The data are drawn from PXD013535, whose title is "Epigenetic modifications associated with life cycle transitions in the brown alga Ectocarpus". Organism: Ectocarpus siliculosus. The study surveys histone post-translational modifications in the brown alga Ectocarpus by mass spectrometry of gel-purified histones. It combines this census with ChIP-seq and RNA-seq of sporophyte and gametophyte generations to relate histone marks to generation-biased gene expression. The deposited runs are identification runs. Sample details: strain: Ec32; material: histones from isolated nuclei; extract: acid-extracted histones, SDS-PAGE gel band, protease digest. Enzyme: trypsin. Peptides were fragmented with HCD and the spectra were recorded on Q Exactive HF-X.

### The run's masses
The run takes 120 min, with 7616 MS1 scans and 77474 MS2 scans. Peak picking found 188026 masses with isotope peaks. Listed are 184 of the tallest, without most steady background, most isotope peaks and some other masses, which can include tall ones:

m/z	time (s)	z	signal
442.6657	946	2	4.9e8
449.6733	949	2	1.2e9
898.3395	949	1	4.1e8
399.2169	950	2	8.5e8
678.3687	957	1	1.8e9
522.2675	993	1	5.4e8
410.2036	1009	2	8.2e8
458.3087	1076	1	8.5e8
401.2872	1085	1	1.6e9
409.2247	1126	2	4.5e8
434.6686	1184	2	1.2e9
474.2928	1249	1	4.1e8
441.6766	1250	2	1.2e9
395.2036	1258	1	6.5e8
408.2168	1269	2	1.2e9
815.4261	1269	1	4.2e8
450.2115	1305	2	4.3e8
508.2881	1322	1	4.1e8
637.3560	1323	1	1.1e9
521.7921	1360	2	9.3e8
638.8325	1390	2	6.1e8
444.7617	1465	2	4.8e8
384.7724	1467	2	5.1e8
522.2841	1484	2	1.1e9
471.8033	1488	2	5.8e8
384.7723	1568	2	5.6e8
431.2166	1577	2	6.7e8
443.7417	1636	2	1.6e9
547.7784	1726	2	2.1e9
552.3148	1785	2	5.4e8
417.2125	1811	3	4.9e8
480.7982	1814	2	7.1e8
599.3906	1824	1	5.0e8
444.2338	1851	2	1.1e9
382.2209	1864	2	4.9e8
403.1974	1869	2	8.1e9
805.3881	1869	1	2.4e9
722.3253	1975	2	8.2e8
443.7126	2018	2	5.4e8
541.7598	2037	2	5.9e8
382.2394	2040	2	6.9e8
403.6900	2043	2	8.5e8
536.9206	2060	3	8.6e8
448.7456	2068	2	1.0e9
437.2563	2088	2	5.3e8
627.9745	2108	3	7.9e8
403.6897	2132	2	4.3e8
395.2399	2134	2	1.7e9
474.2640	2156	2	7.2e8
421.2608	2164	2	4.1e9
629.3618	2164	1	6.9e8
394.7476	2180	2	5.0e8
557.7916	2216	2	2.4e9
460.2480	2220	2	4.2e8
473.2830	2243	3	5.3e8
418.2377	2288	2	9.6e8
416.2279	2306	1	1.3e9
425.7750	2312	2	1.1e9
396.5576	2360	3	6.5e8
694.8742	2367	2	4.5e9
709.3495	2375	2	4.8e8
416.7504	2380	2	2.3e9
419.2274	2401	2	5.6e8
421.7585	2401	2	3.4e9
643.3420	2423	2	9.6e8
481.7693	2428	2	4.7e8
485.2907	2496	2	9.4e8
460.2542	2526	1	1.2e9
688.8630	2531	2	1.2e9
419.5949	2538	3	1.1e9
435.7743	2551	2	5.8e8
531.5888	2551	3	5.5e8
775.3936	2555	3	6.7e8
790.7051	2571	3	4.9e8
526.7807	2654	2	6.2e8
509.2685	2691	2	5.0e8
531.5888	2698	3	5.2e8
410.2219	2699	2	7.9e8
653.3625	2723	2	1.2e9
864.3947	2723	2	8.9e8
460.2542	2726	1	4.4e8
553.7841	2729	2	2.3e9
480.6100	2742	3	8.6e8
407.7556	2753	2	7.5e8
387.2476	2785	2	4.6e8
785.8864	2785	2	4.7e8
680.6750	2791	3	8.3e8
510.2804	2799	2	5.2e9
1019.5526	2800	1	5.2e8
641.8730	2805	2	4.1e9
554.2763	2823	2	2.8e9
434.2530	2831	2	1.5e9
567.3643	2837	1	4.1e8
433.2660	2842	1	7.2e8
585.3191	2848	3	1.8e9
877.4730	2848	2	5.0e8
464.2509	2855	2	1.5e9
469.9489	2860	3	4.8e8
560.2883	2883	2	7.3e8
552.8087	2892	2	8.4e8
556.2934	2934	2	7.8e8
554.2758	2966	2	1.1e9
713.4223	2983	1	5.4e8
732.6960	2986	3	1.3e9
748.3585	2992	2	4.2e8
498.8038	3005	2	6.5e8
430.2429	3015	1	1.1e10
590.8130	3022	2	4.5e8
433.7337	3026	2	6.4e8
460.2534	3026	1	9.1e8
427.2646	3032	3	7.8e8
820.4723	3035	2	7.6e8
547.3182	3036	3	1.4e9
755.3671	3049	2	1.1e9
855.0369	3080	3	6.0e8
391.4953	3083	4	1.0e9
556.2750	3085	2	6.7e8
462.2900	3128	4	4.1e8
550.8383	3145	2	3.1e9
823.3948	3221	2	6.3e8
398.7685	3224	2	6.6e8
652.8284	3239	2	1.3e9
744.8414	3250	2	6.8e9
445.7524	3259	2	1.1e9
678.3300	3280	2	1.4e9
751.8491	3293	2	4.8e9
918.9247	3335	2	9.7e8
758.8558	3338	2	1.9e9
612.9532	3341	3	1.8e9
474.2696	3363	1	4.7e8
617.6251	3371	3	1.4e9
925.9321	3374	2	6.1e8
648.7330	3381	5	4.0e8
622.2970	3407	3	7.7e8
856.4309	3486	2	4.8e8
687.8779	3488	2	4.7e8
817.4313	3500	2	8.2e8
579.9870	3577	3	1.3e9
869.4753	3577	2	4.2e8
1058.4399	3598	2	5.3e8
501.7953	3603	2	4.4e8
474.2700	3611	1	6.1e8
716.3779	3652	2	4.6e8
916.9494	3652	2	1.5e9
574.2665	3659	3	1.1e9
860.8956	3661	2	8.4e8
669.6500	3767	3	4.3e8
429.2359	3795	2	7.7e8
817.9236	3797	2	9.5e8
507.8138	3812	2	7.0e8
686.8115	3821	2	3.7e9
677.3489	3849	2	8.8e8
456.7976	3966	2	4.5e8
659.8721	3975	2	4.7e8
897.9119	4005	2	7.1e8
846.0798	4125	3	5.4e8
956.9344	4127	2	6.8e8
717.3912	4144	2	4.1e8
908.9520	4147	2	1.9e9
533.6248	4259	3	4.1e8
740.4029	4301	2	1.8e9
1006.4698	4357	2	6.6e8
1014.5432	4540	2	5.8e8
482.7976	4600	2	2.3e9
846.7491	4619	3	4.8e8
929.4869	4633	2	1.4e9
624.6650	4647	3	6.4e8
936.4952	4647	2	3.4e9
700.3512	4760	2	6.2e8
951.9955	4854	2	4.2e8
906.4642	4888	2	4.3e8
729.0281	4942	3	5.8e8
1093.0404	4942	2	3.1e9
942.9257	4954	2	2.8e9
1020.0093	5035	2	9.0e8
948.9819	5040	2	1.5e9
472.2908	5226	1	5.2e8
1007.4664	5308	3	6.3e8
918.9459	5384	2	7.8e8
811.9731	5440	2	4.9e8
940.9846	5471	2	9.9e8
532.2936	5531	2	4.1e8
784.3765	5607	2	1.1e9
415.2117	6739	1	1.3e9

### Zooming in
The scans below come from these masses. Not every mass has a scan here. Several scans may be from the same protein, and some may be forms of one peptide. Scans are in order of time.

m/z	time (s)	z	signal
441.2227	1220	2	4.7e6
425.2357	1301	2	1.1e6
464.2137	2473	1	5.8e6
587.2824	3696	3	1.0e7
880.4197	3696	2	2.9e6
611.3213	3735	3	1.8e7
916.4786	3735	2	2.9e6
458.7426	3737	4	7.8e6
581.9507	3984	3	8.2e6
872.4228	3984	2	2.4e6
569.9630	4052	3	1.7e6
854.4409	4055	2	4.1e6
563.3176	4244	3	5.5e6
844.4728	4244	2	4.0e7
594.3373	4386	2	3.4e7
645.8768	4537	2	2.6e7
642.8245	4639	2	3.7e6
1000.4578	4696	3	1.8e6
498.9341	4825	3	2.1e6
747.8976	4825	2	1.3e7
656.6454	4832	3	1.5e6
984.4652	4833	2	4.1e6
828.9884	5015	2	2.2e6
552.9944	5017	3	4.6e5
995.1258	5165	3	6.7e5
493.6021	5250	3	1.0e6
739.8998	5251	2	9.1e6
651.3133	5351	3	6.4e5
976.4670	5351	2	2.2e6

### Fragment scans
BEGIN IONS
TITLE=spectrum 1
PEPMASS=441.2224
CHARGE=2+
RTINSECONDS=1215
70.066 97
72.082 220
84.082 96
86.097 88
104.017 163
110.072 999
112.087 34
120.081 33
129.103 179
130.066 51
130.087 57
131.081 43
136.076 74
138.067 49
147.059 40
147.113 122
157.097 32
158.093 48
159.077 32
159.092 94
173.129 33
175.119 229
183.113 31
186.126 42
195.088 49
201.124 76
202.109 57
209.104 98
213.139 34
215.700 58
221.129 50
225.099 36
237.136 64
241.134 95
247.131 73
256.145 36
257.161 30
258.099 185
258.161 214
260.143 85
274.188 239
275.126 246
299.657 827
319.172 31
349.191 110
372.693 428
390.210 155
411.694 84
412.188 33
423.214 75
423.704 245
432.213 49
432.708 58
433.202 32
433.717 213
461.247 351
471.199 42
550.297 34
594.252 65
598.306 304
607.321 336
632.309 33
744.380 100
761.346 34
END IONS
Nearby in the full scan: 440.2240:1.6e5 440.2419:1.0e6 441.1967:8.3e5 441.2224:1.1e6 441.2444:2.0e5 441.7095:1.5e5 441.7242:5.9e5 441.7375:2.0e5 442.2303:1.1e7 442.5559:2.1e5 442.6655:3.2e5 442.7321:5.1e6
Proposed sequence: HHGFEVR
Confidence: 0.99
Protein: UDP-glucose 6-dehydrogenase (Esi_0051_0113, D7G3K4)
Explained peaks:
72.082 → immonium V
110.072 → immonium H
112.087 → immonium R-NH3
120.081 → immonium F
158.093 → y1-NH3
175.119 → y1
247.131 → a2
257.161 → y2-NH3
274.188 → y2
275.126 → b2
372.693 → y6++
432.213 → parent-H2O++
432.708 → parent-NH3++
471.199 → internal-HGFE
550.297 → y4
607.321 → y5
744.380 → y6

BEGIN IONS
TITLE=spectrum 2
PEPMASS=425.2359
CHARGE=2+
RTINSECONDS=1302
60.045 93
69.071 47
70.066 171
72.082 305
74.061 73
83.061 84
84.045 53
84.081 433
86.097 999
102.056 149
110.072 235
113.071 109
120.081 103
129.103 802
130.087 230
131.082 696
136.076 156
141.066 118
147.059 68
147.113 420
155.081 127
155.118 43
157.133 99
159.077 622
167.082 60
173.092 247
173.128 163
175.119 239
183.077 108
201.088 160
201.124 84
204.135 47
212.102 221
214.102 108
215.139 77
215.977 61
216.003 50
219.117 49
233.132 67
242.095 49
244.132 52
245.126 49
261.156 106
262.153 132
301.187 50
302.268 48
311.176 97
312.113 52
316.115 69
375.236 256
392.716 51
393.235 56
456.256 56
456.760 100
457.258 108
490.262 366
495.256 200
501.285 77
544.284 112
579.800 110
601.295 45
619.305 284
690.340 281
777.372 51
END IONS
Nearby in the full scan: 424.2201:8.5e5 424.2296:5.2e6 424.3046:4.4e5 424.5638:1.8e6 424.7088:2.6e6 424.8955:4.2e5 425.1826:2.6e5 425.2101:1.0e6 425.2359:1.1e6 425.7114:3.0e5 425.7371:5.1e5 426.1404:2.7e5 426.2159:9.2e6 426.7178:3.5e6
Proposed sequence: KWM[Oxidation]AAVK
Confidence: 0.60
Protein: UDP-glucose 6-dehydrogenase (Esi_0051_0113, D7G3K4), if the peptide is right
Explained peaks:
72.082 → immonium V
84.081 → immonium K-NH3
129.103 → y1-H2O
130.087 → y1-NH3
147.113 → y1
393.235 → parent-CH4SO++

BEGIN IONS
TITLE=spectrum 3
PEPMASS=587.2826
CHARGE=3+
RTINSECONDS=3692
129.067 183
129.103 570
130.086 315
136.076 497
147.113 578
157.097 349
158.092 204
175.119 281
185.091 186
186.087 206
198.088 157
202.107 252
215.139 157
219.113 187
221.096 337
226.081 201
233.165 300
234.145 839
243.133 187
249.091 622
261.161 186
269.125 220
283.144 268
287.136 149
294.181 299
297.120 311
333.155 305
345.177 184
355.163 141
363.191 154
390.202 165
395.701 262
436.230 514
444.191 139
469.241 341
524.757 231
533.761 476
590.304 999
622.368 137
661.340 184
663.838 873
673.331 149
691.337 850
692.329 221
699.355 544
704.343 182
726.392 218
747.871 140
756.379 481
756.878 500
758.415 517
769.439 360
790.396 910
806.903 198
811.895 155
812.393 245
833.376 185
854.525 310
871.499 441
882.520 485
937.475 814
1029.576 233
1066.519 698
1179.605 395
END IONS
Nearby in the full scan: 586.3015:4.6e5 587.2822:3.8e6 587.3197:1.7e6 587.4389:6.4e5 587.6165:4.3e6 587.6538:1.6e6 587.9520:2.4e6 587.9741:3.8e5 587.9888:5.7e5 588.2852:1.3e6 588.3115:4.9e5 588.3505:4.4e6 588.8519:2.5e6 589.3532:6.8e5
Proposed sequence: M[Oxidation]TNAFLEFVGRDESK
Confidence: 0.99
Protein: UDP-glucose 6-dehydrogenase (Esi_0051_0113, D7G3K4)
Explained peaks:
129.103 → y1-H2O
130.086 → y1-NH3
147.113 → y1
157.097 → internal-VG
158.092 → internal-NA-CO
185.091 → b2-CH4SO
186.087 → internal-NA
215.139 → internal-LE-CO
219.113 → internal-AF
221.096 → a2
233.165 → internal-FL-CO
234.145 → y2
243.133 → internal-LE
249.091 → b2
261.161 → internal-FL
269.125 → internal-TNA-H2O
287.136 → internal-TNA
333.155 → internal-NAF
345.177 → y3-H2O
363.191 → y3
390.202 → internal-FLE
469.241 → y8++
524.757 → y9-H2O++
533.761 → y9++
590.304 → y10++
663.838 → y11++
673.331 → y6-H2O
691.337 → y6
699.355 → y12++
747.871 → y13-NH3++
756.379 → y13++
756.878 → y13++ 13C
806.903 → y14++
937.475 → y8
1066.519 → y9
1179.605 → y10

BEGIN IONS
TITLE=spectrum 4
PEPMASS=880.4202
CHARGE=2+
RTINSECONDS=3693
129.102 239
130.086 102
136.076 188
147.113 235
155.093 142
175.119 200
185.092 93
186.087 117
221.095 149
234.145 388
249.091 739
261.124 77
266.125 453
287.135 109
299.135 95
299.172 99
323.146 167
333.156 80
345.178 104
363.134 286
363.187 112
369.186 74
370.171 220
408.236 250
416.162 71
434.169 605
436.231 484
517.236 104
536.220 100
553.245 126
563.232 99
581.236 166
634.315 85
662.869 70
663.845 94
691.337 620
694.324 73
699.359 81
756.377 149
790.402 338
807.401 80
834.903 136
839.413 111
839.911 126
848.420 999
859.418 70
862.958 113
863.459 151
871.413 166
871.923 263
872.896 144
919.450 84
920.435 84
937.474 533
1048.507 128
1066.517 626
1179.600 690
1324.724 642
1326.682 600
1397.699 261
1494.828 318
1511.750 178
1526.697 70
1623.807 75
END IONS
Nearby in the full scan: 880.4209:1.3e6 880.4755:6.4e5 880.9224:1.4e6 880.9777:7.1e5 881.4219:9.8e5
The same neutral mass as scan 3, in a different charge state and at about the same time. Shared peaks include that scan's y2, y3, y6, y8, y9, y10, y12++ and y13++.
Proposed sequence: M[Oxidation]TNAFLEFVGRDESK
Confidence: 0.99
Protein: UDP-glucose 6-dehydrogenase (Esi_0051_0113, D7G3K4)
Explained peaks:
129.102 → y1-H2O
130.086 → y1-NH3
147.113 → y1
185.092 → b2-CH4SO
186.087 → internal-NA
221.095 → a2
234.145 → y2
249.091 → b2
287.135 → internal-TNA
299.135 → b3-CH4SO
333.156 → internal-NAF
345.178 → y3-H2O
363.134 → b3
363.187 → y3
370.171 → b4-CH4SO
416.162 → b4-H2O
434.169 → b4
553.245 → a5
563.232 → b5-H2O
581.236 → b5
634.315 → y5
691.337 → y6
694.324 → b6
699.359 → y12++
756.377 → y13++
790.402 → y7
848.420 → parent-CH4SO++
871.413 → parent-H2O++
937.474 → y8
1048.507 → y9-H2O
1066.517 → y9
1179.600 → y10
1397.699 → y12
1511.750 → y13
1526.697 → b13

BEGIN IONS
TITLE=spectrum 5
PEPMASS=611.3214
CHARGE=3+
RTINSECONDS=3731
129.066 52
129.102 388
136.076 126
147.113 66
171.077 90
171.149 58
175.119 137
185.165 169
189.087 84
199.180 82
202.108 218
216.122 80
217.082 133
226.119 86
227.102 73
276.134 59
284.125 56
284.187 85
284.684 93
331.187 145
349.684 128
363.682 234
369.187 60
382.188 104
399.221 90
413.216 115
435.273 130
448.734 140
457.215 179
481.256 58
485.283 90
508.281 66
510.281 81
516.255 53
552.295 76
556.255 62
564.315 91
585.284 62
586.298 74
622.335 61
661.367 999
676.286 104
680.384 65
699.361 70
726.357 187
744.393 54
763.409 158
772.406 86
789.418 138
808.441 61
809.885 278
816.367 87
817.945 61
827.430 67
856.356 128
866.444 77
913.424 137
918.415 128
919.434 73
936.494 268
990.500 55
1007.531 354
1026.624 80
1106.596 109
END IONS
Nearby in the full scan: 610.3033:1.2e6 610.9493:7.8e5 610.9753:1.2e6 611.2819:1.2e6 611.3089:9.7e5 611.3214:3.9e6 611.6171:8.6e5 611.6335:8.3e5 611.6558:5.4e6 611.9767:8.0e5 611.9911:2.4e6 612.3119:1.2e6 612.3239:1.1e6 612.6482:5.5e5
Proposed sequence: TDKPFHVAFQPEFLR
Confidence: 0.99
Protein: UDP-glucose 6-dehydrogenase (Esi_0051_0113, D7G3K4)
Explained peaks:
175.119 → y1
189.087 → a2
217.082 → b2
226.119 → internal-QP
227.102 → internal-PE
276.134 → internal-FQ
331.187 → y5++
363.682 → b6++
382.188 → internal-PFH
413.216 → b7++
435.273 → y3
448.734 → b8++
481.256 → internal-PFHV
510.281 → internal-KPFH
552.295 → internal-PFHVA
564.315 → y4
586.298 → b10++
622.335 → y10++
661.367 → y5
699.361 → internal-PFHVAF
726.357 → b6
744.393 → y12++
789.418 → y6
808.441 → y13++
936.494 → y7
990.500 → y8-NH3
1007.531 → y8
1106.596 → y9

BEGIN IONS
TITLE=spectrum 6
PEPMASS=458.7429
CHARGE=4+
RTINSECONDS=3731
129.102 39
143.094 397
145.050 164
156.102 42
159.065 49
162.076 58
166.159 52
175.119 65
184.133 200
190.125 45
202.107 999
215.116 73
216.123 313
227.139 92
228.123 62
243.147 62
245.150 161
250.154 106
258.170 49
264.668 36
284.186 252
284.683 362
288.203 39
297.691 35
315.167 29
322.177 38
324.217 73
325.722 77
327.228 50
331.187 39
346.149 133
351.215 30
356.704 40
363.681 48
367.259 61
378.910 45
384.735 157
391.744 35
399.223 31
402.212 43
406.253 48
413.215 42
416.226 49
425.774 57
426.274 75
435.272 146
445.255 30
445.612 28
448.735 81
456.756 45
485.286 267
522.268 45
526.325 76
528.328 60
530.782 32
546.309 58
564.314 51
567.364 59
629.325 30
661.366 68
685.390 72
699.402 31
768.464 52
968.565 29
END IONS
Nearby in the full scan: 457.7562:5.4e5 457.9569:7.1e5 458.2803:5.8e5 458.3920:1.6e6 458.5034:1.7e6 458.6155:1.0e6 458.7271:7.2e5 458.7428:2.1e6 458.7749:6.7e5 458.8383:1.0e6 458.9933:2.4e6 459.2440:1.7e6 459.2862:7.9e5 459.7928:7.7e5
The same neutral mass as scan 5, in a different charge state and at about the same time. Recurring here: that scan's b6++, b7++, b8++, y1, y3, y4, y5 and y5++.
Proposed sequence: TDKPFHVAFQPEFLR
Confidence: 0.90
Protein: UDP-glucose 6-dehydrogenase (Esi_0051_0113, D7G3K4)
Explained peaks:
175.119 → y1
288.203 → y2
331.187 → y5++
363.681 → b6++
413.215 → b7++
435.272 → y3
448.735 → b8++
522.268 → b9++
546.309 → y4-H2O
564.314 → y4
661.366 → y5

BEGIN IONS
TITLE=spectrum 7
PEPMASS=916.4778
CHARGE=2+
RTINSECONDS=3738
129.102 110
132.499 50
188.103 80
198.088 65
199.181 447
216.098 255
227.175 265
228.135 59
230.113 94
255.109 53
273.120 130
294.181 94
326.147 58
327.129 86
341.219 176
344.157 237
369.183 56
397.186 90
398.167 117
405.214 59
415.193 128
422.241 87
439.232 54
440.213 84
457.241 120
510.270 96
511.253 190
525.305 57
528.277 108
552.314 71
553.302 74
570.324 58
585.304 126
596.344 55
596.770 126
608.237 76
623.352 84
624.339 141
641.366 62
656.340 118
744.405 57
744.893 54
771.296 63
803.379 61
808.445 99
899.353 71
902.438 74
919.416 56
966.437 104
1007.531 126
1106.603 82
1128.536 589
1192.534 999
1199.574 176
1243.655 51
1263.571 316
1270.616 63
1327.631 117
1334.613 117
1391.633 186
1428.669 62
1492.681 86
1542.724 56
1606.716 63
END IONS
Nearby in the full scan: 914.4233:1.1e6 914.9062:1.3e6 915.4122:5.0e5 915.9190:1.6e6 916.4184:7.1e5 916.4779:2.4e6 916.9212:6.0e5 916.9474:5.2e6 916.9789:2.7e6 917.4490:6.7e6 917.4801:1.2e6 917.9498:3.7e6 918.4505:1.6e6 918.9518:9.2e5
Same neutral mass as scan 5, in a different charge state and at about the same time. Recurring here: that scan's y8, y9, y12++ and y13++.
Proposed sequence: TDKPFHVAFQPEFLR
Confidence: 0.90
Protein: UDP-glucose 6-dehydrogenase (Esi_0051_0113, D7G3K4)
Explained peaks:
744.405 → y12++
808.445 → y13++
1007.531 → y8
1106.603 → y9
1243.655 → y10
Further peaks fit a co-eluting peptide: LINTGAAPEYM[Oxidation]AYQFK/2 at m/z 916.95, with b2 227.175, y2 294.181, b3 341.219, y3 422.241, b6 570.324, y4 585.304, b7 641.366, y5 656.340, y6 803.379, y7 966.437, y9 1192.534, y10 1263.571, y11 1334.613, y12 1391.633, y13 1492.681, y14 1606.716

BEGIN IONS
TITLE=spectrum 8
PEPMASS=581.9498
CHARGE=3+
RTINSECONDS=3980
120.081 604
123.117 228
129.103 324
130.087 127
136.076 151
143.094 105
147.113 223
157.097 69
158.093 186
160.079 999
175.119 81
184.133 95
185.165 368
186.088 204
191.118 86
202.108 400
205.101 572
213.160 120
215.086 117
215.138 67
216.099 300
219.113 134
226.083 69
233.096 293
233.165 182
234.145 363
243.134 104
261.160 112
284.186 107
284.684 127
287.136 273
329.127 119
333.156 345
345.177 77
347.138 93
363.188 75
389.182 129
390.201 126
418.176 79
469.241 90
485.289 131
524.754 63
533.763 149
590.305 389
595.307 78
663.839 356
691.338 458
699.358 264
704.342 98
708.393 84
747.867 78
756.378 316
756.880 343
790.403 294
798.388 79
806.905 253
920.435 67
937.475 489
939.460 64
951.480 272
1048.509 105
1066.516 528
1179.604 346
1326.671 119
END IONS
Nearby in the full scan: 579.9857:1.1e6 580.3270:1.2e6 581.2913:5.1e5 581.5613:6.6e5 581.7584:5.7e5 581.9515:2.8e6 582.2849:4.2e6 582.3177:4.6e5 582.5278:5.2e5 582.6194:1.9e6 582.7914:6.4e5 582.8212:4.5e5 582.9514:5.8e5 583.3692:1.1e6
Compared with scan 4, the neutral mass is about 16.00 Da lighter. The peaks in common include that scan's y3, y6, y7, y8, y9, y10, y12++ and y13++. Shifted by that mass: scan 4's b2 to 233.096, b3 to 347.138, b4 to 418.176.
Proposed sequence: MTNAFLEFVGRDESK
Confidence: 0.99
Protein: UDP-glucose 6-dehydrogenase (Esi_0051_0113, D7G3K4)
Explained peaks:
120.081 → immonium F
129.103 → y1-H2O
130.087 → y1-NH3
147.113 → y1
157.097 → internal-VG
158.093 → internal-NA-CO
186.088 → internal-NA
191.118 → internal-AF-CO
205.101 → a2
215.086 → b2-H2O
215.138 → internal-LE-CO
216.099 → internal-TN
219.113 → internal-AF
233.096 → b2
233.165 → internal-FL-CO
234.145 → y2
243.134 → internal-LE
261.160 → internal-FL
287.136 → internal-TNA
329.127 → b3-H2O
333.156 → internal-NAF
345.177 → y3-H2O
347.138 → b3
363.188 → y3
390.201 → internal-FLE
418.176 → b4
469.241 → y8++
524.754 → y9-H2O++
533.763 → y9++
590.305 → y10++
663.839 → y11++
691.338 → y6
699.358 → y12++
747.867 → y13-NH3++
756.378 → y13++
756.880 → y13++ 13C
790.403 → y7
798.388 → y14-NH3++
806.905 → y14++
937.475 → y8
1048.509 → y9-H2O
1066.516 → y9
1179.604 → y10
1326.671 → y11

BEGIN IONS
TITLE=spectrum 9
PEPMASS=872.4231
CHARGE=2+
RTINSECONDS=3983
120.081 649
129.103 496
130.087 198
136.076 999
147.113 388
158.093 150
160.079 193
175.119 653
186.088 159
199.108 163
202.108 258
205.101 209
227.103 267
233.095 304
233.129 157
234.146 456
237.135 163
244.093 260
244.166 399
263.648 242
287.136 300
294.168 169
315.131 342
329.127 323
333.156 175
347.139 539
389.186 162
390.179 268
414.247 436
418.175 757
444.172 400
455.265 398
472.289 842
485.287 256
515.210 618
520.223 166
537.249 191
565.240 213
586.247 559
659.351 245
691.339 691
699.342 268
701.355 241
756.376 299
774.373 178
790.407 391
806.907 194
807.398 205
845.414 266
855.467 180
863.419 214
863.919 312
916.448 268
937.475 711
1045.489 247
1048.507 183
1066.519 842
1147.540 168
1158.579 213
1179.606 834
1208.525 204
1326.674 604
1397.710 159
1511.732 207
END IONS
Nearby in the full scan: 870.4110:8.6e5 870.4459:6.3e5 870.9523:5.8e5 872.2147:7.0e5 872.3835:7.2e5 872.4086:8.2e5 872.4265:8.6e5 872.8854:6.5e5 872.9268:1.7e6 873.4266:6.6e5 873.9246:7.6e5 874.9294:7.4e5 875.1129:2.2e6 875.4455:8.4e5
Same neutral mass as scan 8, in a different charge state and at about the same time. Shared peaks include that scan's y6, y7, y8, y9, y10, y11, y13++ and y14++.
Proposed sequence: MTNAFLEFVGRDESK
Confidence: 0.99
Protein: UDP-glucose 6-dehydrogenase (Esi_0051_0113, D7G3K4)
Explained peaks:
120.081 → immonium F
129.103 → y1-H2O
130.087 → y1-NH3
147.113 → y1
158.093 → internal-NA-CO
186.088 → internal-NA
205.101 → a2
233.095 → b2
234.146 → y2
287.136 → internal-TNA
329.127 → b3-H2O
333.156 → internal-NAF
347.139 → b3
390.179 → a4
418.175 → b4
537.249 → a5
565.240 → b5
691.339 → y6
756.376 → y13++
790.407 → y7
806.907 → y14++
863.419 → parent-H2O++
863.919 → parent-NH3++
937.475 → y8
1048.507 → y9-H2O
1066.519 → y9
1179.606 → y10
1326.674 → y11
1397.710 → y12

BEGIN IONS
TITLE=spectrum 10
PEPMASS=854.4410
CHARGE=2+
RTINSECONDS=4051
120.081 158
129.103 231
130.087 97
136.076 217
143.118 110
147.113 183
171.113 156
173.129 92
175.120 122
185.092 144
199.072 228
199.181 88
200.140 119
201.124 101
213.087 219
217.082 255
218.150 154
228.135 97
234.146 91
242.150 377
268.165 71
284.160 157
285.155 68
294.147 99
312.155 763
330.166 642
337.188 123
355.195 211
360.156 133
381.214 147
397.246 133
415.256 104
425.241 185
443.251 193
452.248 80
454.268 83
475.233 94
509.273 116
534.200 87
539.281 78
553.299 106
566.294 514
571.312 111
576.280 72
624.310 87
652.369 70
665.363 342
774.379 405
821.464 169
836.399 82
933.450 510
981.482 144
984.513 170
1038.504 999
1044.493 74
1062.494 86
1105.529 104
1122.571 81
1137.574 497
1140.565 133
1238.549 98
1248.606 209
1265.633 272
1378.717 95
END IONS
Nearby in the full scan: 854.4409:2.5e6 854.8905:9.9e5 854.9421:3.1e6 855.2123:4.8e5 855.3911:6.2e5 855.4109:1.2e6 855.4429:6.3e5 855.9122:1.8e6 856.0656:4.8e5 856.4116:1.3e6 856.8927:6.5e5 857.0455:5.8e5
Proposed sequence: ESIIQVGC[Carbamidomethyl]GVVGGAYAK
Confidence: 0.99
Protein: UDP-glucose 6-dehydrogenase (Esi_0051_0113, D7G3K4)
Explained peaks:
129.103 → y1-H2O
130.087 → y1-NH3
136.076 → immonium Y
147.113 → y1
199.072 → b2-H2O
200.140 → y2-H2O
201.124 → y2-NH3
217.082 → b2
218.150 → y2
228.135 → internal-QV
242.150 → internal-IQ
285.155 → internal-QVG
312.155 → b3-H2O
330.166 → b3
381.214 → y3
415.256 → a4
425.241 → b4-H2O
443.251 → b4
452.248 → y4
509.273 → y5
553.299 → b5-H2O
566.294 → y6
571.312 → b5
652.369 → b6-H2O
665.363 → y7
981.482 → y10
1038.504 → y11
1137.574 → y12
1248.606 → y13-NH3
1265.633 → y13
1378.717 → y14

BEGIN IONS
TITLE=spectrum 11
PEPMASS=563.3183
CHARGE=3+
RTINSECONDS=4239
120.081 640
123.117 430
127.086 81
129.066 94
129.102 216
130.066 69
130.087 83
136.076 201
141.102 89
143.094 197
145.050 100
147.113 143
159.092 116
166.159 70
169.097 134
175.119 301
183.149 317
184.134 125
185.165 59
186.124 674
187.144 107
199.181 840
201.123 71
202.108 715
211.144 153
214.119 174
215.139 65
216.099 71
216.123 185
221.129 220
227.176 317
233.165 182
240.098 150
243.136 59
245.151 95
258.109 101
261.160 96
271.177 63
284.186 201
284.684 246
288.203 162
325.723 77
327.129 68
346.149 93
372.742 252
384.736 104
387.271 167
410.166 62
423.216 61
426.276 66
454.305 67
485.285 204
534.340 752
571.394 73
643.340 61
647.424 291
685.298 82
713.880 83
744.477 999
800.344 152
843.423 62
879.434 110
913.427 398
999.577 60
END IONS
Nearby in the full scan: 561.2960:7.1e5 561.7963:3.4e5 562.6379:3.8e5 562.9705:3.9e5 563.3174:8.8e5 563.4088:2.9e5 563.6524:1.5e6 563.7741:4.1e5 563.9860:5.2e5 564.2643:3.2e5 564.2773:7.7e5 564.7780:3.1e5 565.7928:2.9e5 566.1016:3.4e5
Proposed sequence: LIEQSTGNTPIFVIR
Confidence: 0.99
Protein: UDP-glucose 6-dehydrogenase (Esi_0051_0113, D7G3K4)
Explained peaks:
120.081 → immonium F
175.119 → y1
199.181 → a2
227.176 → b2
271.177 → y2-NH3
288.203 → y2
372.742 → y6++
387.271 → y3
534.340 → y4
647.424 → y5
744.477 → y6
843.423 → b8

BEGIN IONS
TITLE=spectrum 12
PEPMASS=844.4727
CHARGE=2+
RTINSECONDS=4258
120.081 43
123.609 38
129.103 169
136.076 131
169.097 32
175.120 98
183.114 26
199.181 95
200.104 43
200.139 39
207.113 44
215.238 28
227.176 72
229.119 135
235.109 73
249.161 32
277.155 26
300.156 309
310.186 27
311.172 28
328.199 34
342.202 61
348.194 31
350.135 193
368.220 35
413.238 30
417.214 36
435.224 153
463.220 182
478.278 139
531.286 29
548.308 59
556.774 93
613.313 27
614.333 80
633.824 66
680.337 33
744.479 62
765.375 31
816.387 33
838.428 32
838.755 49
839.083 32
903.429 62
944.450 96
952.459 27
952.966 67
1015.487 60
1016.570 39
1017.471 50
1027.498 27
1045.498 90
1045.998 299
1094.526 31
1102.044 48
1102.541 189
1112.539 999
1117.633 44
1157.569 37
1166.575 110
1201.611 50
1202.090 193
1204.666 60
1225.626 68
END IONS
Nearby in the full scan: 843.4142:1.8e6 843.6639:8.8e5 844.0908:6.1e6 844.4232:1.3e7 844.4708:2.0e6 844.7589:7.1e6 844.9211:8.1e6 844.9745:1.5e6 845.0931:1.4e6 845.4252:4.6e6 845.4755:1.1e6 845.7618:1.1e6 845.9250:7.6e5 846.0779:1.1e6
Same neutral mass as scan 11, at another charge and at about the same time. Shared peaks include that scan's b2, y1 and y6.
Proposed sequence: LIEQSTGNTPIFVIR
Confidence: 0.90
Protein: UDP-glucose 6-dehydrogenase (Esi_0051_0113, D7G3K4)
Explained peaks:
120.081 → immonium F
175.120 → y1
199.181 → a2
227.176 → b2
744.479 → y6
944.450 → b9
1016.570 → y9
1117.633 → y10
1204.666 → y11

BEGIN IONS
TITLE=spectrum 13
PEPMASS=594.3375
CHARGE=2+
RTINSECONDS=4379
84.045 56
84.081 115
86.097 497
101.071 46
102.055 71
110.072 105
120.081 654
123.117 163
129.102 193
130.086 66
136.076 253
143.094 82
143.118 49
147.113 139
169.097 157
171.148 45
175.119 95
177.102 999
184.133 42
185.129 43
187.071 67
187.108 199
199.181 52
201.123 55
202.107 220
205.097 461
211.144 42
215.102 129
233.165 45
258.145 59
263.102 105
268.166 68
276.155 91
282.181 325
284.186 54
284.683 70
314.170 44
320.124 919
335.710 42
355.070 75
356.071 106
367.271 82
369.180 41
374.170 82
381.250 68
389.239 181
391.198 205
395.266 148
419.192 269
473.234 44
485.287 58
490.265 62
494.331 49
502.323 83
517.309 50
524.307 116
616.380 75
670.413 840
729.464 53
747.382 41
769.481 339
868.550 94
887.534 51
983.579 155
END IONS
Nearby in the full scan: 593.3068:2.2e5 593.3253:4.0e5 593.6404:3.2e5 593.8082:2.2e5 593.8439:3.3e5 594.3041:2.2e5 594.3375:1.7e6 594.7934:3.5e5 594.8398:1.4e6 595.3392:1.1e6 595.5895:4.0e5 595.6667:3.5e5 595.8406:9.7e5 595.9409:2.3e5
Proposed sequence: GFDVVPAIIEK
Confidence: 0.99
Protein: UDP-glucose 6-dehydrogenase (Esi_0051_0113, D7G3K4)
Explained peaks:
84.045 → immonium E-H2O
84.081 → immonium K-NH3
86.097 → immonium L/I
102.055 → immonium E
120.081 → immonium F
129.102 → y1-H2O
130.086 → y1-NH3
147.113 → y1
169.097 → internal-PA
177.102 → a2
185.129 → internal-AI
187.108 → internal-DV-CO
205.097 → b2
215.102 → internal-DV
258.145 → y2-H2O
263.102 → internal-FD
268.166 → internal-VPA
276.155 → y2
282.181 → internal-PAI
314.170 → internal-DVV
320.124 → b3
335.710 → y6++
381.250 → internal-VPAI
389.239 → y3
391.198 → a4
395.266 → internal-PAII
419.192 → b4
502.323 → y4
524.307 → internal-PAIIE
670.413 → y6
769.481 → y7
868.550 → y8
983.579 → y9

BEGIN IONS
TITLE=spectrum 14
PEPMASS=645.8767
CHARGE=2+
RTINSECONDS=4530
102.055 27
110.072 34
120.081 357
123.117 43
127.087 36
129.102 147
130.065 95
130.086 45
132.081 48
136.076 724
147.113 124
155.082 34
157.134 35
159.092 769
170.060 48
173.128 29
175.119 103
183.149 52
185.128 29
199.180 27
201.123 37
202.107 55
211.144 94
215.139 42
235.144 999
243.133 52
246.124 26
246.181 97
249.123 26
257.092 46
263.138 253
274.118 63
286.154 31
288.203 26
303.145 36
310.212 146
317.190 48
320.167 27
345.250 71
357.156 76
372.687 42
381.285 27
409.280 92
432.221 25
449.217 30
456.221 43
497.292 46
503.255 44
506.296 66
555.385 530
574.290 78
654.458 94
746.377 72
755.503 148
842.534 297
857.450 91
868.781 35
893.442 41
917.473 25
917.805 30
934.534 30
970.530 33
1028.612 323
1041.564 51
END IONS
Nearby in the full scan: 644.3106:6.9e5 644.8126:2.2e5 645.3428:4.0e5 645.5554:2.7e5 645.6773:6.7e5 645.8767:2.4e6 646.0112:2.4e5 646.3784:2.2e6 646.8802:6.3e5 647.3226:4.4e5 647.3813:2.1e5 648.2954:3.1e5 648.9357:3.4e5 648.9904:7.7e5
Proposed sequence: YVWSTVPLVVK
Confidence: 0.99
Protein: UDP-glucose 6-dehydrogenase (Esi_0051_0113, D7G3K4)
Explained peaks:
129.102 → y1-H2O
130.086 → y1-NH3
136.076 → immonium Y
147.113 → y1
159.092 → immonium W
173.128 → internal-TV-CO
183.149 → internal-PL-CO
201.123 → internal-TV
211.144 → internal-PL
235.144 → a2
246.124 → internal-WS-CO
246.181 → y2
263.138 → b2
274.118 → internal-WS
286.154 → internal-VW
310.212 → internal-VPL
345.250 → y3
409.280 → internal-VPLV
449.217 → b3
506.296 → y9-NH3++
555.385 → y5
654.458 → y6
755.503 → y7
842.534 → y8
1028.612 → y9

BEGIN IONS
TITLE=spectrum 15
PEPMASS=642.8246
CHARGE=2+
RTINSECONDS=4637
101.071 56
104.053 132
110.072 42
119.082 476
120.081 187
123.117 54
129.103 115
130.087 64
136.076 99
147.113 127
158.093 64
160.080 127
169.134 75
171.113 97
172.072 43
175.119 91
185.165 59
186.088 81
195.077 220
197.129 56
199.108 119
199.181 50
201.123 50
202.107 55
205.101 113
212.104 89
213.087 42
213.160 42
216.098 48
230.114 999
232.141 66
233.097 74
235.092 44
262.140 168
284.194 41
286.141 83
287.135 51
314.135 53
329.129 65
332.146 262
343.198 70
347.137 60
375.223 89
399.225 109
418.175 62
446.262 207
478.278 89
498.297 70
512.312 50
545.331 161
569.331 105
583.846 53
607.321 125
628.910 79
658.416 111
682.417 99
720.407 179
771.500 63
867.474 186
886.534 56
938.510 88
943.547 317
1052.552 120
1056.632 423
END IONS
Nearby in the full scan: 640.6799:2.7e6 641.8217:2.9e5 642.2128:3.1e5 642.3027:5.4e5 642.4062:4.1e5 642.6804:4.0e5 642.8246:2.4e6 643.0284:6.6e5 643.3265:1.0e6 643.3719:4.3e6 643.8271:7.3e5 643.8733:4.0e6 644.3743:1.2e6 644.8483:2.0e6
Relative to scan 8, this peptide measures about 459.19 Da lighter. Shared peaks include scan 8's b2, b3 and b4. Shifted by that mass: that scan's y6 to 232.141 (y2 here), y8 to 478.278 (y4 here), y9 to 607.321 (y5 here), y10 to 720.407 (y6 here), y11 to 867.474 (y7 here).
Proposed sequence: MTNAFLEFVGR
Confidence: 0.99
Protein: UDP-glucose 6-dehydrogenase (Esi_0051_0113, D7G3K4)
Explained peaks:
104.053 → immonium M
120.081 → immonium F
158.093 → y1-NH3
175.119 → y1
205.101 → a2
232.141 → y2
233.097 → b2
287.135 → internal-TNA
329.129 → b3-H2O
347.137 → b3
418.175 → b4
478.278 → y4
607.321 → y5
720.407 → y6
867.474 → y7
938.510 → y8
1052.552 → y9
Further peaks fit a co-eluting peptide: TQLGDIIVAIDK/2 at m/z 643.37, with y1 147.113, b2 230.114, y2 262.140, b3 343.198, y3 375.223, y4 446.262, y5 545.331, y6 658.416, y7 771.500, y9 943.547, y10 1056.632

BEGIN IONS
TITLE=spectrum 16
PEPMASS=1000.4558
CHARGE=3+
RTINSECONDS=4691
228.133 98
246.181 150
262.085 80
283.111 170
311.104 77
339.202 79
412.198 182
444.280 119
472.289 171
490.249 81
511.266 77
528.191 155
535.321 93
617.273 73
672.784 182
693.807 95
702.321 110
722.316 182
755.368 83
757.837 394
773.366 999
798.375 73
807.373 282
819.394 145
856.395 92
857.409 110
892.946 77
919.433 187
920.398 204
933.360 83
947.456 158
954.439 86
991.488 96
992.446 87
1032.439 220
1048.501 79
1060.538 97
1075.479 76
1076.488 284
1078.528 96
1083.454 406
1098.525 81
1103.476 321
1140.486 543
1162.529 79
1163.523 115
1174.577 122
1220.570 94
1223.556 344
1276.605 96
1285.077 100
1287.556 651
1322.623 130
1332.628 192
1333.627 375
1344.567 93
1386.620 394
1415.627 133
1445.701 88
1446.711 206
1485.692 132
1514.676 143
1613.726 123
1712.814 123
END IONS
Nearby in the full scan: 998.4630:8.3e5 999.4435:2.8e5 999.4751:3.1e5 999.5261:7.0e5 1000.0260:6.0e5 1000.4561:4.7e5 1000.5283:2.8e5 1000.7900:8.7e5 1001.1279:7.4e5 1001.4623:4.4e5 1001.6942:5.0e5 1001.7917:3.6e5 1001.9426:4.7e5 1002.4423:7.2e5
Proposed sequence: AVSC[Carbamidomethyl]EEDAR[Methyl]APWQVVFGYM[Oxidation]PGEEDVK
Confidence: 0.25
Lower-ranked matches: AVSC[Carbamidomethyl]EED[Methyl]ARAPWQVVFGYM[Oxidation]PGEEDVK (prob. 0.25); AVSC[Carbamidomethyl]E[Methyl]EDARAPWQVVFGYM[Oxidation]PGEEDVK (prob. 0.15); AVSC[Carbamidomethyl]EE[Methyl]DARAPWQVVFGYM[Oxidation]PGEEDVK (prob. 0.15)
The peaks do not settle the modification site.
Protein: UDP-glucose 6-dehydrogenase (Esi_0051_0113, D7G3K4)
Explained peaks (best match):
228.133 → internal-QV
246.181 → y2
283.111 → internal-YM[Oxidation]-CO
311.104 → internal-YM[Oxidation]
412.198 → internal-PWQ
490.249 → y4
511.266 → internal-PWQV
528.191 → internal-PGEED
693.807 → b12++
757.837 → b13++
773.366 → y7
798.375 → b14-H2O++
807.373 → b14++
920.398 → y8
1032.439 → b9
1075.479 → a10
1076.488 → y10-CH4SO
1083.454 → y9
1103.476 → b10
1140.486 → y10
1162.529 → b20++
1223.556 → y11-CH4SO
1287.556 → y11
1322.623 → y12-CH4SO
1386.620 → b12
1485.692 → y13
1514.676 → b13
1613.726 → b14
1712.814 → b15

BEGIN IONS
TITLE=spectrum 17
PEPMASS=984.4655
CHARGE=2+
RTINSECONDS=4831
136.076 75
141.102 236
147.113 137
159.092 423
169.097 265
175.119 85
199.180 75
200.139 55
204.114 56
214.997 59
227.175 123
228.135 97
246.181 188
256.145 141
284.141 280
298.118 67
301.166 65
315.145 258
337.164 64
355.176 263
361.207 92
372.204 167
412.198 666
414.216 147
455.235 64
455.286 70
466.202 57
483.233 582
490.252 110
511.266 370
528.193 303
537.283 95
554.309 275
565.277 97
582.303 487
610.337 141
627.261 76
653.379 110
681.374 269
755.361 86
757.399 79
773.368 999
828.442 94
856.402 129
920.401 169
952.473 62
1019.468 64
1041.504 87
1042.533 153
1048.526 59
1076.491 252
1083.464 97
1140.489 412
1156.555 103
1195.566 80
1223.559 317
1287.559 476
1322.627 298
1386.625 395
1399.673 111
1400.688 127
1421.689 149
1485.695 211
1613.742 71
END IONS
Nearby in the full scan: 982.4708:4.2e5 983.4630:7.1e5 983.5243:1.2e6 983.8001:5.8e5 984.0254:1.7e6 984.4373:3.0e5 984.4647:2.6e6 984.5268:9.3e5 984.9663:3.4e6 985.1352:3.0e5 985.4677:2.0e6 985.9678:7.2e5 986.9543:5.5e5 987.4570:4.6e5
Proposed sequence: APWQVVFGYM[Oxidation]PGEEDVK
Confidence: 0.99
Protein: UDP-glucose 6-dehydrogenase (Esi_0051_0113, D7G3K4)
Explained peaks:
136.076 → immonium Y
141.102 → a2
147.113 → y1
159.092 → immonium W
169.097 → b2
200.139 → internal-QV-CO
228.135 → internal-QV
246.181 → y2
256.145 → internal-PW-CO
284.141 → internal-PW
315.145 → internal-WQ
337.164 → b3-H2O
355.176 → b3
361.207 → y3
412.198 → internal-PWQ
414.216 → internal-WQV
483.233 → b4
490.252 → y4
511.266 → internal-PWQV
528.193 → internal-PGEED
554.309 → a5
565.277 → b5-NH3
582.303 → b5
610.337 → internal-PWQVV
627.261 → internal-PGEEDV
653.379 → a6
681.374 → b6
755.361 → y7-H2O
757.399 → internal-PWQVVF
773.368 → y7
828.442 → b7
856.402 → y8-CH4SO
920.401 → y8
1019.468 → y9-CH4SO
1048.526 → b9
1076.491 → y10-CH4SO
1083.464 → y9
1140.489 → y10
1195.566 → b10
1223.559 → y11-CH4SO
1287.559 → y11
1322.627 → y12-CH4SO
1386.625 → y12
1421.689 → y13-CH4SO
1485.695 → y13
1613.742 → y14

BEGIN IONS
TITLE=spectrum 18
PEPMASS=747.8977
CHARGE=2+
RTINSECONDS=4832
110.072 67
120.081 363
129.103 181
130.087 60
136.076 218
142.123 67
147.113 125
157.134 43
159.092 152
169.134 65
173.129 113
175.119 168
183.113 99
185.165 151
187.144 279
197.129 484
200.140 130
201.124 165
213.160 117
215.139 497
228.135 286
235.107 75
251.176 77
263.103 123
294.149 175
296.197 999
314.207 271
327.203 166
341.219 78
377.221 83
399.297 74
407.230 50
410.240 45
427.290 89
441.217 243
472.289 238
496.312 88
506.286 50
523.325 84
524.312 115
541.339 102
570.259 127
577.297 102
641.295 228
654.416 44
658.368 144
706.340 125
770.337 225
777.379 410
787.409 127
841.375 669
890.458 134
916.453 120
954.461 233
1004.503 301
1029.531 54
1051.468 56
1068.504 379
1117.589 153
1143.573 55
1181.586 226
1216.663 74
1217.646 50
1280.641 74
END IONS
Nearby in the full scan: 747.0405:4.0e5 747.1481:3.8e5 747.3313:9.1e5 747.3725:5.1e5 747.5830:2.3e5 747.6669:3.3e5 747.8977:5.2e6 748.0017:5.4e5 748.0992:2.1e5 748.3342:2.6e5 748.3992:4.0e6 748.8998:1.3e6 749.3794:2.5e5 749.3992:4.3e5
Proposed sequence: LTVLNIAEAEFM[Oxidation]K
Confidence: 0.99
Protein: UDP-glucose 6-dehydrogenase (Esi_0051_0113, D7G3K4)
Explained peaks:
120.081 → immonium F
129.103 → y1-H2O
130.087 → y1-NH3
147.113 → y1
173.129 → internal-TV-CO
183.113 → internal-TV-H2O
185.165 → internal-VL-CO
187.144 → a2
197.129 → b2-H2O
200.140 → internal-LN-CO
201.124 → internal-TV
213.160 → internal-VL
215.139 → b2
228.135 → internal-LN
294.149 → y2
296.197 → b3-H2O
314.207 → b3
327.203 → internal-VLN
341.219 → internal-LNI
377.221 → y3-CH4SO
399.297 → a4
427.290 → b4
441.217 → y3
523.325 → b5-H2O
524.312 → b5-NH3
541.339 → b5
570.259 → y4
577.297 → y5-CH4SO
641.295 → y5
654.416 → b6
706.340 → y6-CH4SO
770.337 → y6
777.379 → y7-CH4SO
841.375 → y7
890.458 → y8-CH4SO
954.461 → y8
1004.503 → y9-CH4SO
1051.468 → y9-NH3
1068.504 → y9
1117.589 → y10-CH4SO
1181.586 → y10
1216.663 → y11-CH4SO

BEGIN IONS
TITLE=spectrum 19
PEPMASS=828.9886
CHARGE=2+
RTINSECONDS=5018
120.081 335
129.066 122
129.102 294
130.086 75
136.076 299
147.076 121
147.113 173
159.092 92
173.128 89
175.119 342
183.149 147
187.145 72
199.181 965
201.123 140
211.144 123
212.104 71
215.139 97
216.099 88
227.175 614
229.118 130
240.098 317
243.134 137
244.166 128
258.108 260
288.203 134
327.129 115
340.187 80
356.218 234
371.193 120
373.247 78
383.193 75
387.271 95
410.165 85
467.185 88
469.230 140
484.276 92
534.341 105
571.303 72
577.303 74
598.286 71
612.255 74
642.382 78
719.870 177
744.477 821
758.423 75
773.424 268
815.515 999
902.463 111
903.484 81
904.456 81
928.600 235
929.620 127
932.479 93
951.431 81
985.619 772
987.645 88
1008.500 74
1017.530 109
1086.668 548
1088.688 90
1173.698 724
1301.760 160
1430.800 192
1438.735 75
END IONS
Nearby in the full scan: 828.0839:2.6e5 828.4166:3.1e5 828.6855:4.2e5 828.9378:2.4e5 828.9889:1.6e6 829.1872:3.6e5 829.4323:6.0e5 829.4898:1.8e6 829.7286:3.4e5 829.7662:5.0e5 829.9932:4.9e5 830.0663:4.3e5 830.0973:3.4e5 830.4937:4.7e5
Proposed sequence: LIEQSTGIAPIFVIR
Confidence: 0.99
Protein: a variant or close relative of UDP-glucose 6-dehydrogenase (Esi_0051_0113, D7G3K4)
Explained peaks:
120.081 → immonium F
175.119 → y1
183.149 → internal-PI-CO
199.181 → a2
211.144 → internal-PI
215.139 → internal-IE-CO
216.099 → internal-QS
227.175 → b2
240.098 → internal-EQ-H2O
243.134 → internal-IE
258.108 → internal-EQ
288.203 → y2
356.218 → b3
371.193 → internal-IEQ
387.271 → y3
484.276 → b4
534.341 → y4
571.303 → b5
642.382 → y12-H2O++
744.477 → y6
815.515 → y7
928.600 → y8
985.619 → y9
1086.668 → y10
1173.698 → y11
1301.760 → y12
1430.800 → y13

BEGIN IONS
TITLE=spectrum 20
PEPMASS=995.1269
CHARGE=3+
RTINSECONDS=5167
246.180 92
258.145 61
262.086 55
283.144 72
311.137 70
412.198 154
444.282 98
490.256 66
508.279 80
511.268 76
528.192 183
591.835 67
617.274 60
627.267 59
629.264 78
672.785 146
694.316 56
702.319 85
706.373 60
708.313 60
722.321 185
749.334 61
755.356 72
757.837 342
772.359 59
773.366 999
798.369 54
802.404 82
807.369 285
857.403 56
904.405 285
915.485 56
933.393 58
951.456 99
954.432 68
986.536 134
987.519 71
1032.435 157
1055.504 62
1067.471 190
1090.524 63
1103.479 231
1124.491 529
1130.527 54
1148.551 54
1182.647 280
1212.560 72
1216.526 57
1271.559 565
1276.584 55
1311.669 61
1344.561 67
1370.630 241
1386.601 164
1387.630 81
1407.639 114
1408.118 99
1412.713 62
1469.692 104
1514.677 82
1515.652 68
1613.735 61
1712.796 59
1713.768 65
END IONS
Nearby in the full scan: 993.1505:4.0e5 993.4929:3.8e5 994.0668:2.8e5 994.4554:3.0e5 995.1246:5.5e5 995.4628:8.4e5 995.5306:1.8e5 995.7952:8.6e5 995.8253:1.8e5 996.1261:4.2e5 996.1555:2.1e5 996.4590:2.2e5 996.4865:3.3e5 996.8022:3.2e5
Compared with scan 17, the neutral mass is about 1015.44 Da heavier. Recurring here: that scan's y2, y4 and y7.
Proposed sequence: AVSC[Propionamide]EEDARAPWQVVFGYMPGEEDVK
Confidence: 0.85
Protein: UDP-glucose 6-dehydrogenase (Esi_0051_0113, D7G3K4)
Explained peaks:
246.180 → y2
258.145 → b3
262.086 → internal-SC[Propionamide]
412.198 → internal-PWQ
490.256 → y4
511.268 → internal-PWQV
528.192 → internal-PGEED
755.356 → y7-H2O
757.837 → b13++
773.366 → y7
798.369 → b14-H2O++
807.369 → b14++
904.405 → y8
1032.435 → b9
1067.471 → y9
1103.479 → b10
1124.491 → y10
1271.559 → y11
1276.584 → y22++
1370.630 → y12
1386.601 → b12
1469.692 → y13
1514.677 → b13
1613.735 → b14
1712.796 → b15

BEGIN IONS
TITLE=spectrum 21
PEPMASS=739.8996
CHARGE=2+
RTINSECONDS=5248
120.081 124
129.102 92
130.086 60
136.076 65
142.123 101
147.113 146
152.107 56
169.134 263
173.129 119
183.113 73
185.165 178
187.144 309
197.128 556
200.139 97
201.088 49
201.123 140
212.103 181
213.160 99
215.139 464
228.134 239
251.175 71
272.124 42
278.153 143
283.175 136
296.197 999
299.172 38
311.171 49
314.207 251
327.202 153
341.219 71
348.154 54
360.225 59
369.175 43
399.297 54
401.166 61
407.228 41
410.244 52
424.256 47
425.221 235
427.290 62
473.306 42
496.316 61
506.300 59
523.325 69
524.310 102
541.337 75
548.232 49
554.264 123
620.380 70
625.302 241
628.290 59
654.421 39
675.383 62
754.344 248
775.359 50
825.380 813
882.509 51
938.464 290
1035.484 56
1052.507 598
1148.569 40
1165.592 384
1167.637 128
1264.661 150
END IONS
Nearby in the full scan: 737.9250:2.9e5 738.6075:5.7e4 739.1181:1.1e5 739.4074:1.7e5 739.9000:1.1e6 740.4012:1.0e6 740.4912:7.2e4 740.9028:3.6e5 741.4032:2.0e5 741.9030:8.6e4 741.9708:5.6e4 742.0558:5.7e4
Compared with scan 18, the neutral mass is about 16.00 Da lighter. Shared peaks include that scan's b2, b3, b4, b5, b6 and y1. Moved by the same mass: that scan's y2 to 278.153, y3 to 425.221, y4 to 554.264, y5 to 625.302, y6 to 754.344.
Proposed sequence: LTVLNIAEAEFMK
Confidence: 0.99
Protein: UDP-glucose 6-dehydrogenase (Esi_0051_0113, D7G3K4)
Explained peaks:
120.081 → immonium F
129.102 → y1-H2O
130.086 → y1-NH3
147.113 → y1
173.129 → internal-TV-CO
183.113 → internal-TV-H2O
185.165 → internal-VL-CO
187.144 → a2
197.128 → b2-H2O
200.139 → internal-LN-CO
201.088 → internal-AE
201.123 → internal-TV
213.160 → internal-VL
215.139 → b2
228.134 → internal-LN
272.124 → internal-AEA
278.153 → y2
296.197 → b3-H2O
299.172 → internal-NIA
314.207 → b3
327.202 → internal-VLN
341.219 → internal-LNI
348.154 → internal-AEF
399.297 → a4
401.166 → internal-AEAE
425.221 → y3
427.290 → b4
523.325 → b5-H2O
524.310 → b5-NH3
541.337 → b5
554.264 → y4
625.302 → y5
654.421 → b6
754.344 → y6
825.380 → y7
938.464 → y8
1035.484 → y9-NH3
1052.507 → y9
1148.569 → y10-NH3
1165.592 → y10
1264.661 → y11
Further peaks fit a co-eluting peptide: GGPVGDLYVFLNVK/2 at m/z 739.41, with b3 212.103, b4 311.171, y3 360.225, y4 473.306, y5 620.380, y7 882.509, y10 1167.637

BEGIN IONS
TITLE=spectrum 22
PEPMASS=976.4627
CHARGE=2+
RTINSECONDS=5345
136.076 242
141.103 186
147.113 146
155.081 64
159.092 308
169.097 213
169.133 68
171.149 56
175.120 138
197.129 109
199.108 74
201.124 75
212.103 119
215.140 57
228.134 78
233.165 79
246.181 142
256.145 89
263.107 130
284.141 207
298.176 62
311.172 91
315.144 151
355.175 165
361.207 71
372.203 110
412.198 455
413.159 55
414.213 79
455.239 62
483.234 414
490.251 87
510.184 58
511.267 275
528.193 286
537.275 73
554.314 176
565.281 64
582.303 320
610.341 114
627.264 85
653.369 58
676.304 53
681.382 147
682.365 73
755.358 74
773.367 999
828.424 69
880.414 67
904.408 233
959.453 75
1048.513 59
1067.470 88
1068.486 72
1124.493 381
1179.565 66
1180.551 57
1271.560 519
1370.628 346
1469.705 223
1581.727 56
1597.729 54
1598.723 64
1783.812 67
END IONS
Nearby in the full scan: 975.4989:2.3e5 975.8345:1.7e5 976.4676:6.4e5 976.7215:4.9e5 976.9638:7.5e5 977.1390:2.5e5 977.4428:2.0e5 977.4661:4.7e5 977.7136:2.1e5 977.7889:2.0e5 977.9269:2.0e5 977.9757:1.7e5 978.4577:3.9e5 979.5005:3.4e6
Compared with scan 17, the neutral mass is about 16.01 Da lighter. Shared peaks include scan 17's b3, b4, b5, y1, y2, y3, y4 and y7. Moved by the same mass: that scan's b10 to 1179.565, y8 to 904.408, y9 to 1067.470, y10 to 1124.493, y11 to 1271.560.
Proposed sequence: APWQVVFGYMPGEEDVK
Confidence: 0.99
Protein: UDP-glucose 6-dehydrogenase (Esi_0051_0113, D7G3K4)
Explained peaks:
136.076 → immonium Y
141.103 → a2
147.113 → y1
155.081 → internal-PG
159.092 → immonium W
169.097 → b2
228.134 → internal-QV
246.181 → y2
256.145 → internal-PW-CO
284.141 → internal-PW
315.144 → internal-WQ
355.175 → b3
361.207 → y3
412.198 → internal-PWQ
414.213 → internal-WQV
455.239 → a4
483.234 → b4
490.251 → y4
511.267 → internal-PWQV
528.193 → internal-PGEED
565.281 → b5-NH3
582.303 → b5
627.264 → internal-PGEEDV
755.358 → y7-H2O
773.367 → y7
904.408 → y8
1067.470 → y9
1124.493 → y10
1179.565 → b10
1271.560 → y11
1370.628 → y12
1469.705 → y13

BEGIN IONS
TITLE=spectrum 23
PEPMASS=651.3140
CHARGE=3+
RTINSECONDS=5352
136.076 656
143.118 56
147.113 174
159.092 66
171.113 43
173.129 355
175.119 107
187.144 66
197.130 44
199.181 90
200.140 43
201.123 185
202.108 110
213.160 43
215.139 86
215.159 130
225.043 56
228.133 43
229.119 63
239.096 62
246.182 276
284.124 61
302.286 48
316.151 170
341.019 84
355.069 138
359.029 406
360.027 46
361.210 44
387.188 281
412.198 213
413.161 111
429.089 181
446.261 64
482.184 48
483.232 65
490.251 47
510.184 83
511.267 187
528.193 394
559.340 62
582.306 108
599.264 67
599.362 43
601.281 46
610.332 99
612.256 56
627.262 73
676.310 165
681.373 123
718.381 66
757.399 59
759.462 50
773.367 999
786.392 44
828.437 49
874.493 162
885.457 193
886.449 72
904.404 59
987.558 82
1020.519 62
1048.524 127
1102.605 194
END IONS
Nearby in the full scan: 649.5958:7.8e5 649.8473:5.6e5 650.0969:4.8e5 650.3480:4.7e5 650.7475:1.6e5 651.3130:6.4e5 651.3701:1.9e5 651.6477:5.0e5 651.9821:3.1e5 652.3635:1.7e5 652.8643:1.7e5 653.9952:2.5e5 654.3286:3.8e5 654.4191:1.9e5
The same neutral mass as scan 22, in a different charge state and at about the same time. Recurring here: that scan's b4, b5, y1, y2, y3, y4, y7 and y8.
Proposed sequence: APWQVVFGYMPGEEDVK
Confidence: 0.99
Protein: UDP-glucose 6-dehydrogenase (Esi_0051_0113, D7G3K4)
Explained peaks:
136.076 → immonium Y
147.113 → y1
159.092 → immonium W
200.140 → internal-QV-CO
228.133 → internal-QV
246.182 → y2
284.124 → internal-PGE
361.210 → y3
387.188 → y7++
412.198 → internal-PWQ
483.232 → b4
490.251 → y4
511.267 → internal-PWQV
528.193 → internal-PGEED
582.306 → b5
601.281 → y5-H2O
610.332 → internal-PWQVV
627.262 → internal-PGEEDV
676.310 → y6
681.373 → b6
757.399 → internal-PWQVVF
773.367 → y7
828.437 → b7
885.457 → b8
904.404 → y8
1048.524 → b9

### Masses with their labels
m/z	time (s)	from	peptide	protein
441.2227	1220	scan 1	HHGFEVR	UDP-glucose 6-dehydrogenase (D7G3K4)
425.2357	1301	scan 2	KWM[Oxidation]AAVK (uncertain)	UDP-glucose 6-dehydrogenase (D7G3K4), if the peptide is right
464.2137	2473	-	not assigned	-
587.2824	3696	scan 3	M[Oxidation]TNAFLEFVGRDESK	UDP-glucose 6-dehydrogenase (D7G3K4)
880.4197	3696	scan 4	M[Oxidation]TNAFLEFVGRDESK	UDP-glucose 6-dehydrogenase (D7G3K4)
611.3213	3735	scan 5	TDKPFHVAFQPEFLR	UDP-glucose 6-dehydrogenase (D7G3K4)
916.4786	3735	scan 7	TDKPFHVAFQPEFLR	UDP-glucose 6-dehydrogenase (D7G3K4)
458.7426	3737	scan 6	TDKPFHVAFQPEFLR	UDP-glucose 6-dehydrogenase (D7G3K4)
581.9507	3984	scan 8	MTNAFLEFVGRDESK	UDP-glucose 6-dehydrogenase (D7G3K4)
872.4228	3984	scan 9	MTNAFLEFVGRDESK	UDP-glucose 6-dehydrogenase (D7G3K4)
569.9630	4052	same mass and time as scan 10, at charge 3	ESIIQVGC[Carbamidomethyl]GVVGGAYAK	UDP-glucose 6-dehydrogenase (D7G3K4)
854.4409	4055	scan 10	ESIIQVGC[Carbamidomethyl]GVVGGAYAK	UDP-glucose 6-dehydrogenase (D7G3K4)
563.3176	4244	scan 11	LIEQSTGNTPIFVIR	UDP-glucose 6-dehydrogenase (D7G3K4)
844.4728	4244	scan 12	LIEQSTGNTPIFVIR	UDP-glucose 6-dehydrogenase (D7G3K4)
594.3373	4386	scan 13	GFDVVPAIIEK	UDP-glucose 6-dehydrogenase (D7G3K4)
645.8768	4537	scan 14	YVWSTVPLVVK	UDP-glucose 6-dehydrogenase (D7G3K4)
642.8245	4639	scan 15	MTNAFLEFVGR	UDP-glucose 6-dehydrogenase (D7G3K4)
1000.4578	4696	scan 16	AVSC[Carbamidomethyl]EEDAR[Methyl]APWQVVFGYM[Oxidation]PGEEDVK (site uncertain)	UDP-glucose 6-dehydrogenase (D7G3K4)
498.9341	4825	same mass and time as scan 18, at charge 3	LTVLNIAEAEFM[Oxidation]K	UDP-glucose 6-dehydrogenase (D7G3K4)
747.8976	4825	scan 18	LTVLNIAEAEFM[Oxidation]K	UDP-glucose 6-dehydrogenase (D7G3K4)
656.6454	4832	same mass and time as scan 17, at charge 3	APWQVVFGYM[Oxidation]PGEEDVK	UDP-glucose 6-dehydrogenase (D7G3K4)
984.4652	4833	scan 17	APWQVVFGYM[Oxidation]PGEEDVK	UDP-glucose 6-dehydrogenase (D7G3K4)
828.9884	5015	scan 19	LIEQSTGIAPIFVIR	a variant or close relative of UDP-glucose 6-dehydrogenase (D7G3K4)
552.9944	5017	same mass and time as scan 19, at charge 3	LIEQSTGIAPIFVIR	a variant or close relative of UDP-glucose 6-dehydrogenase (D7G3K4)
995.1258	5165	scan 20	AVSC[Propionamide]EEDARAPWQVVFGYMPGEEDVK	UDP-glucose 6-dehydrogenase (D7G3K4)
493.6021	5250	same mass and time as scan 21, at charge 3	LTVLNIAEAEFMK	UDP-glucose 6-dehydrogenase (D7G3K4)
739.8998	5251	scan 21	LTVLNIAEAEFMK	UDP-glucose 6-dehydrogenase (D7G3K4)
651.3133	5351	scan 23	APWQVVFGYMPGEEDVK	UDP-glucose 6-dehydrogenase (D7G3K4)
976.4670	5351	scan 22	APWQVVFGYMPGEEDVK	UDP-glucose 6-dehydrogenase (D7G3K4)

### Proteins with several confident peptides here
- Scans 1, 3, 4, 5, 6, 7, 8, 9, 10, 11, 12, 13, 14, 15, 16, 17, 18, 19, 20, 21, 22 and 23: 12 peptides of UDP-glucose 6-dehydrogenase (Esi_0051_0113, D7G3K4) or of its close relatives. Scan 2 may belong here too.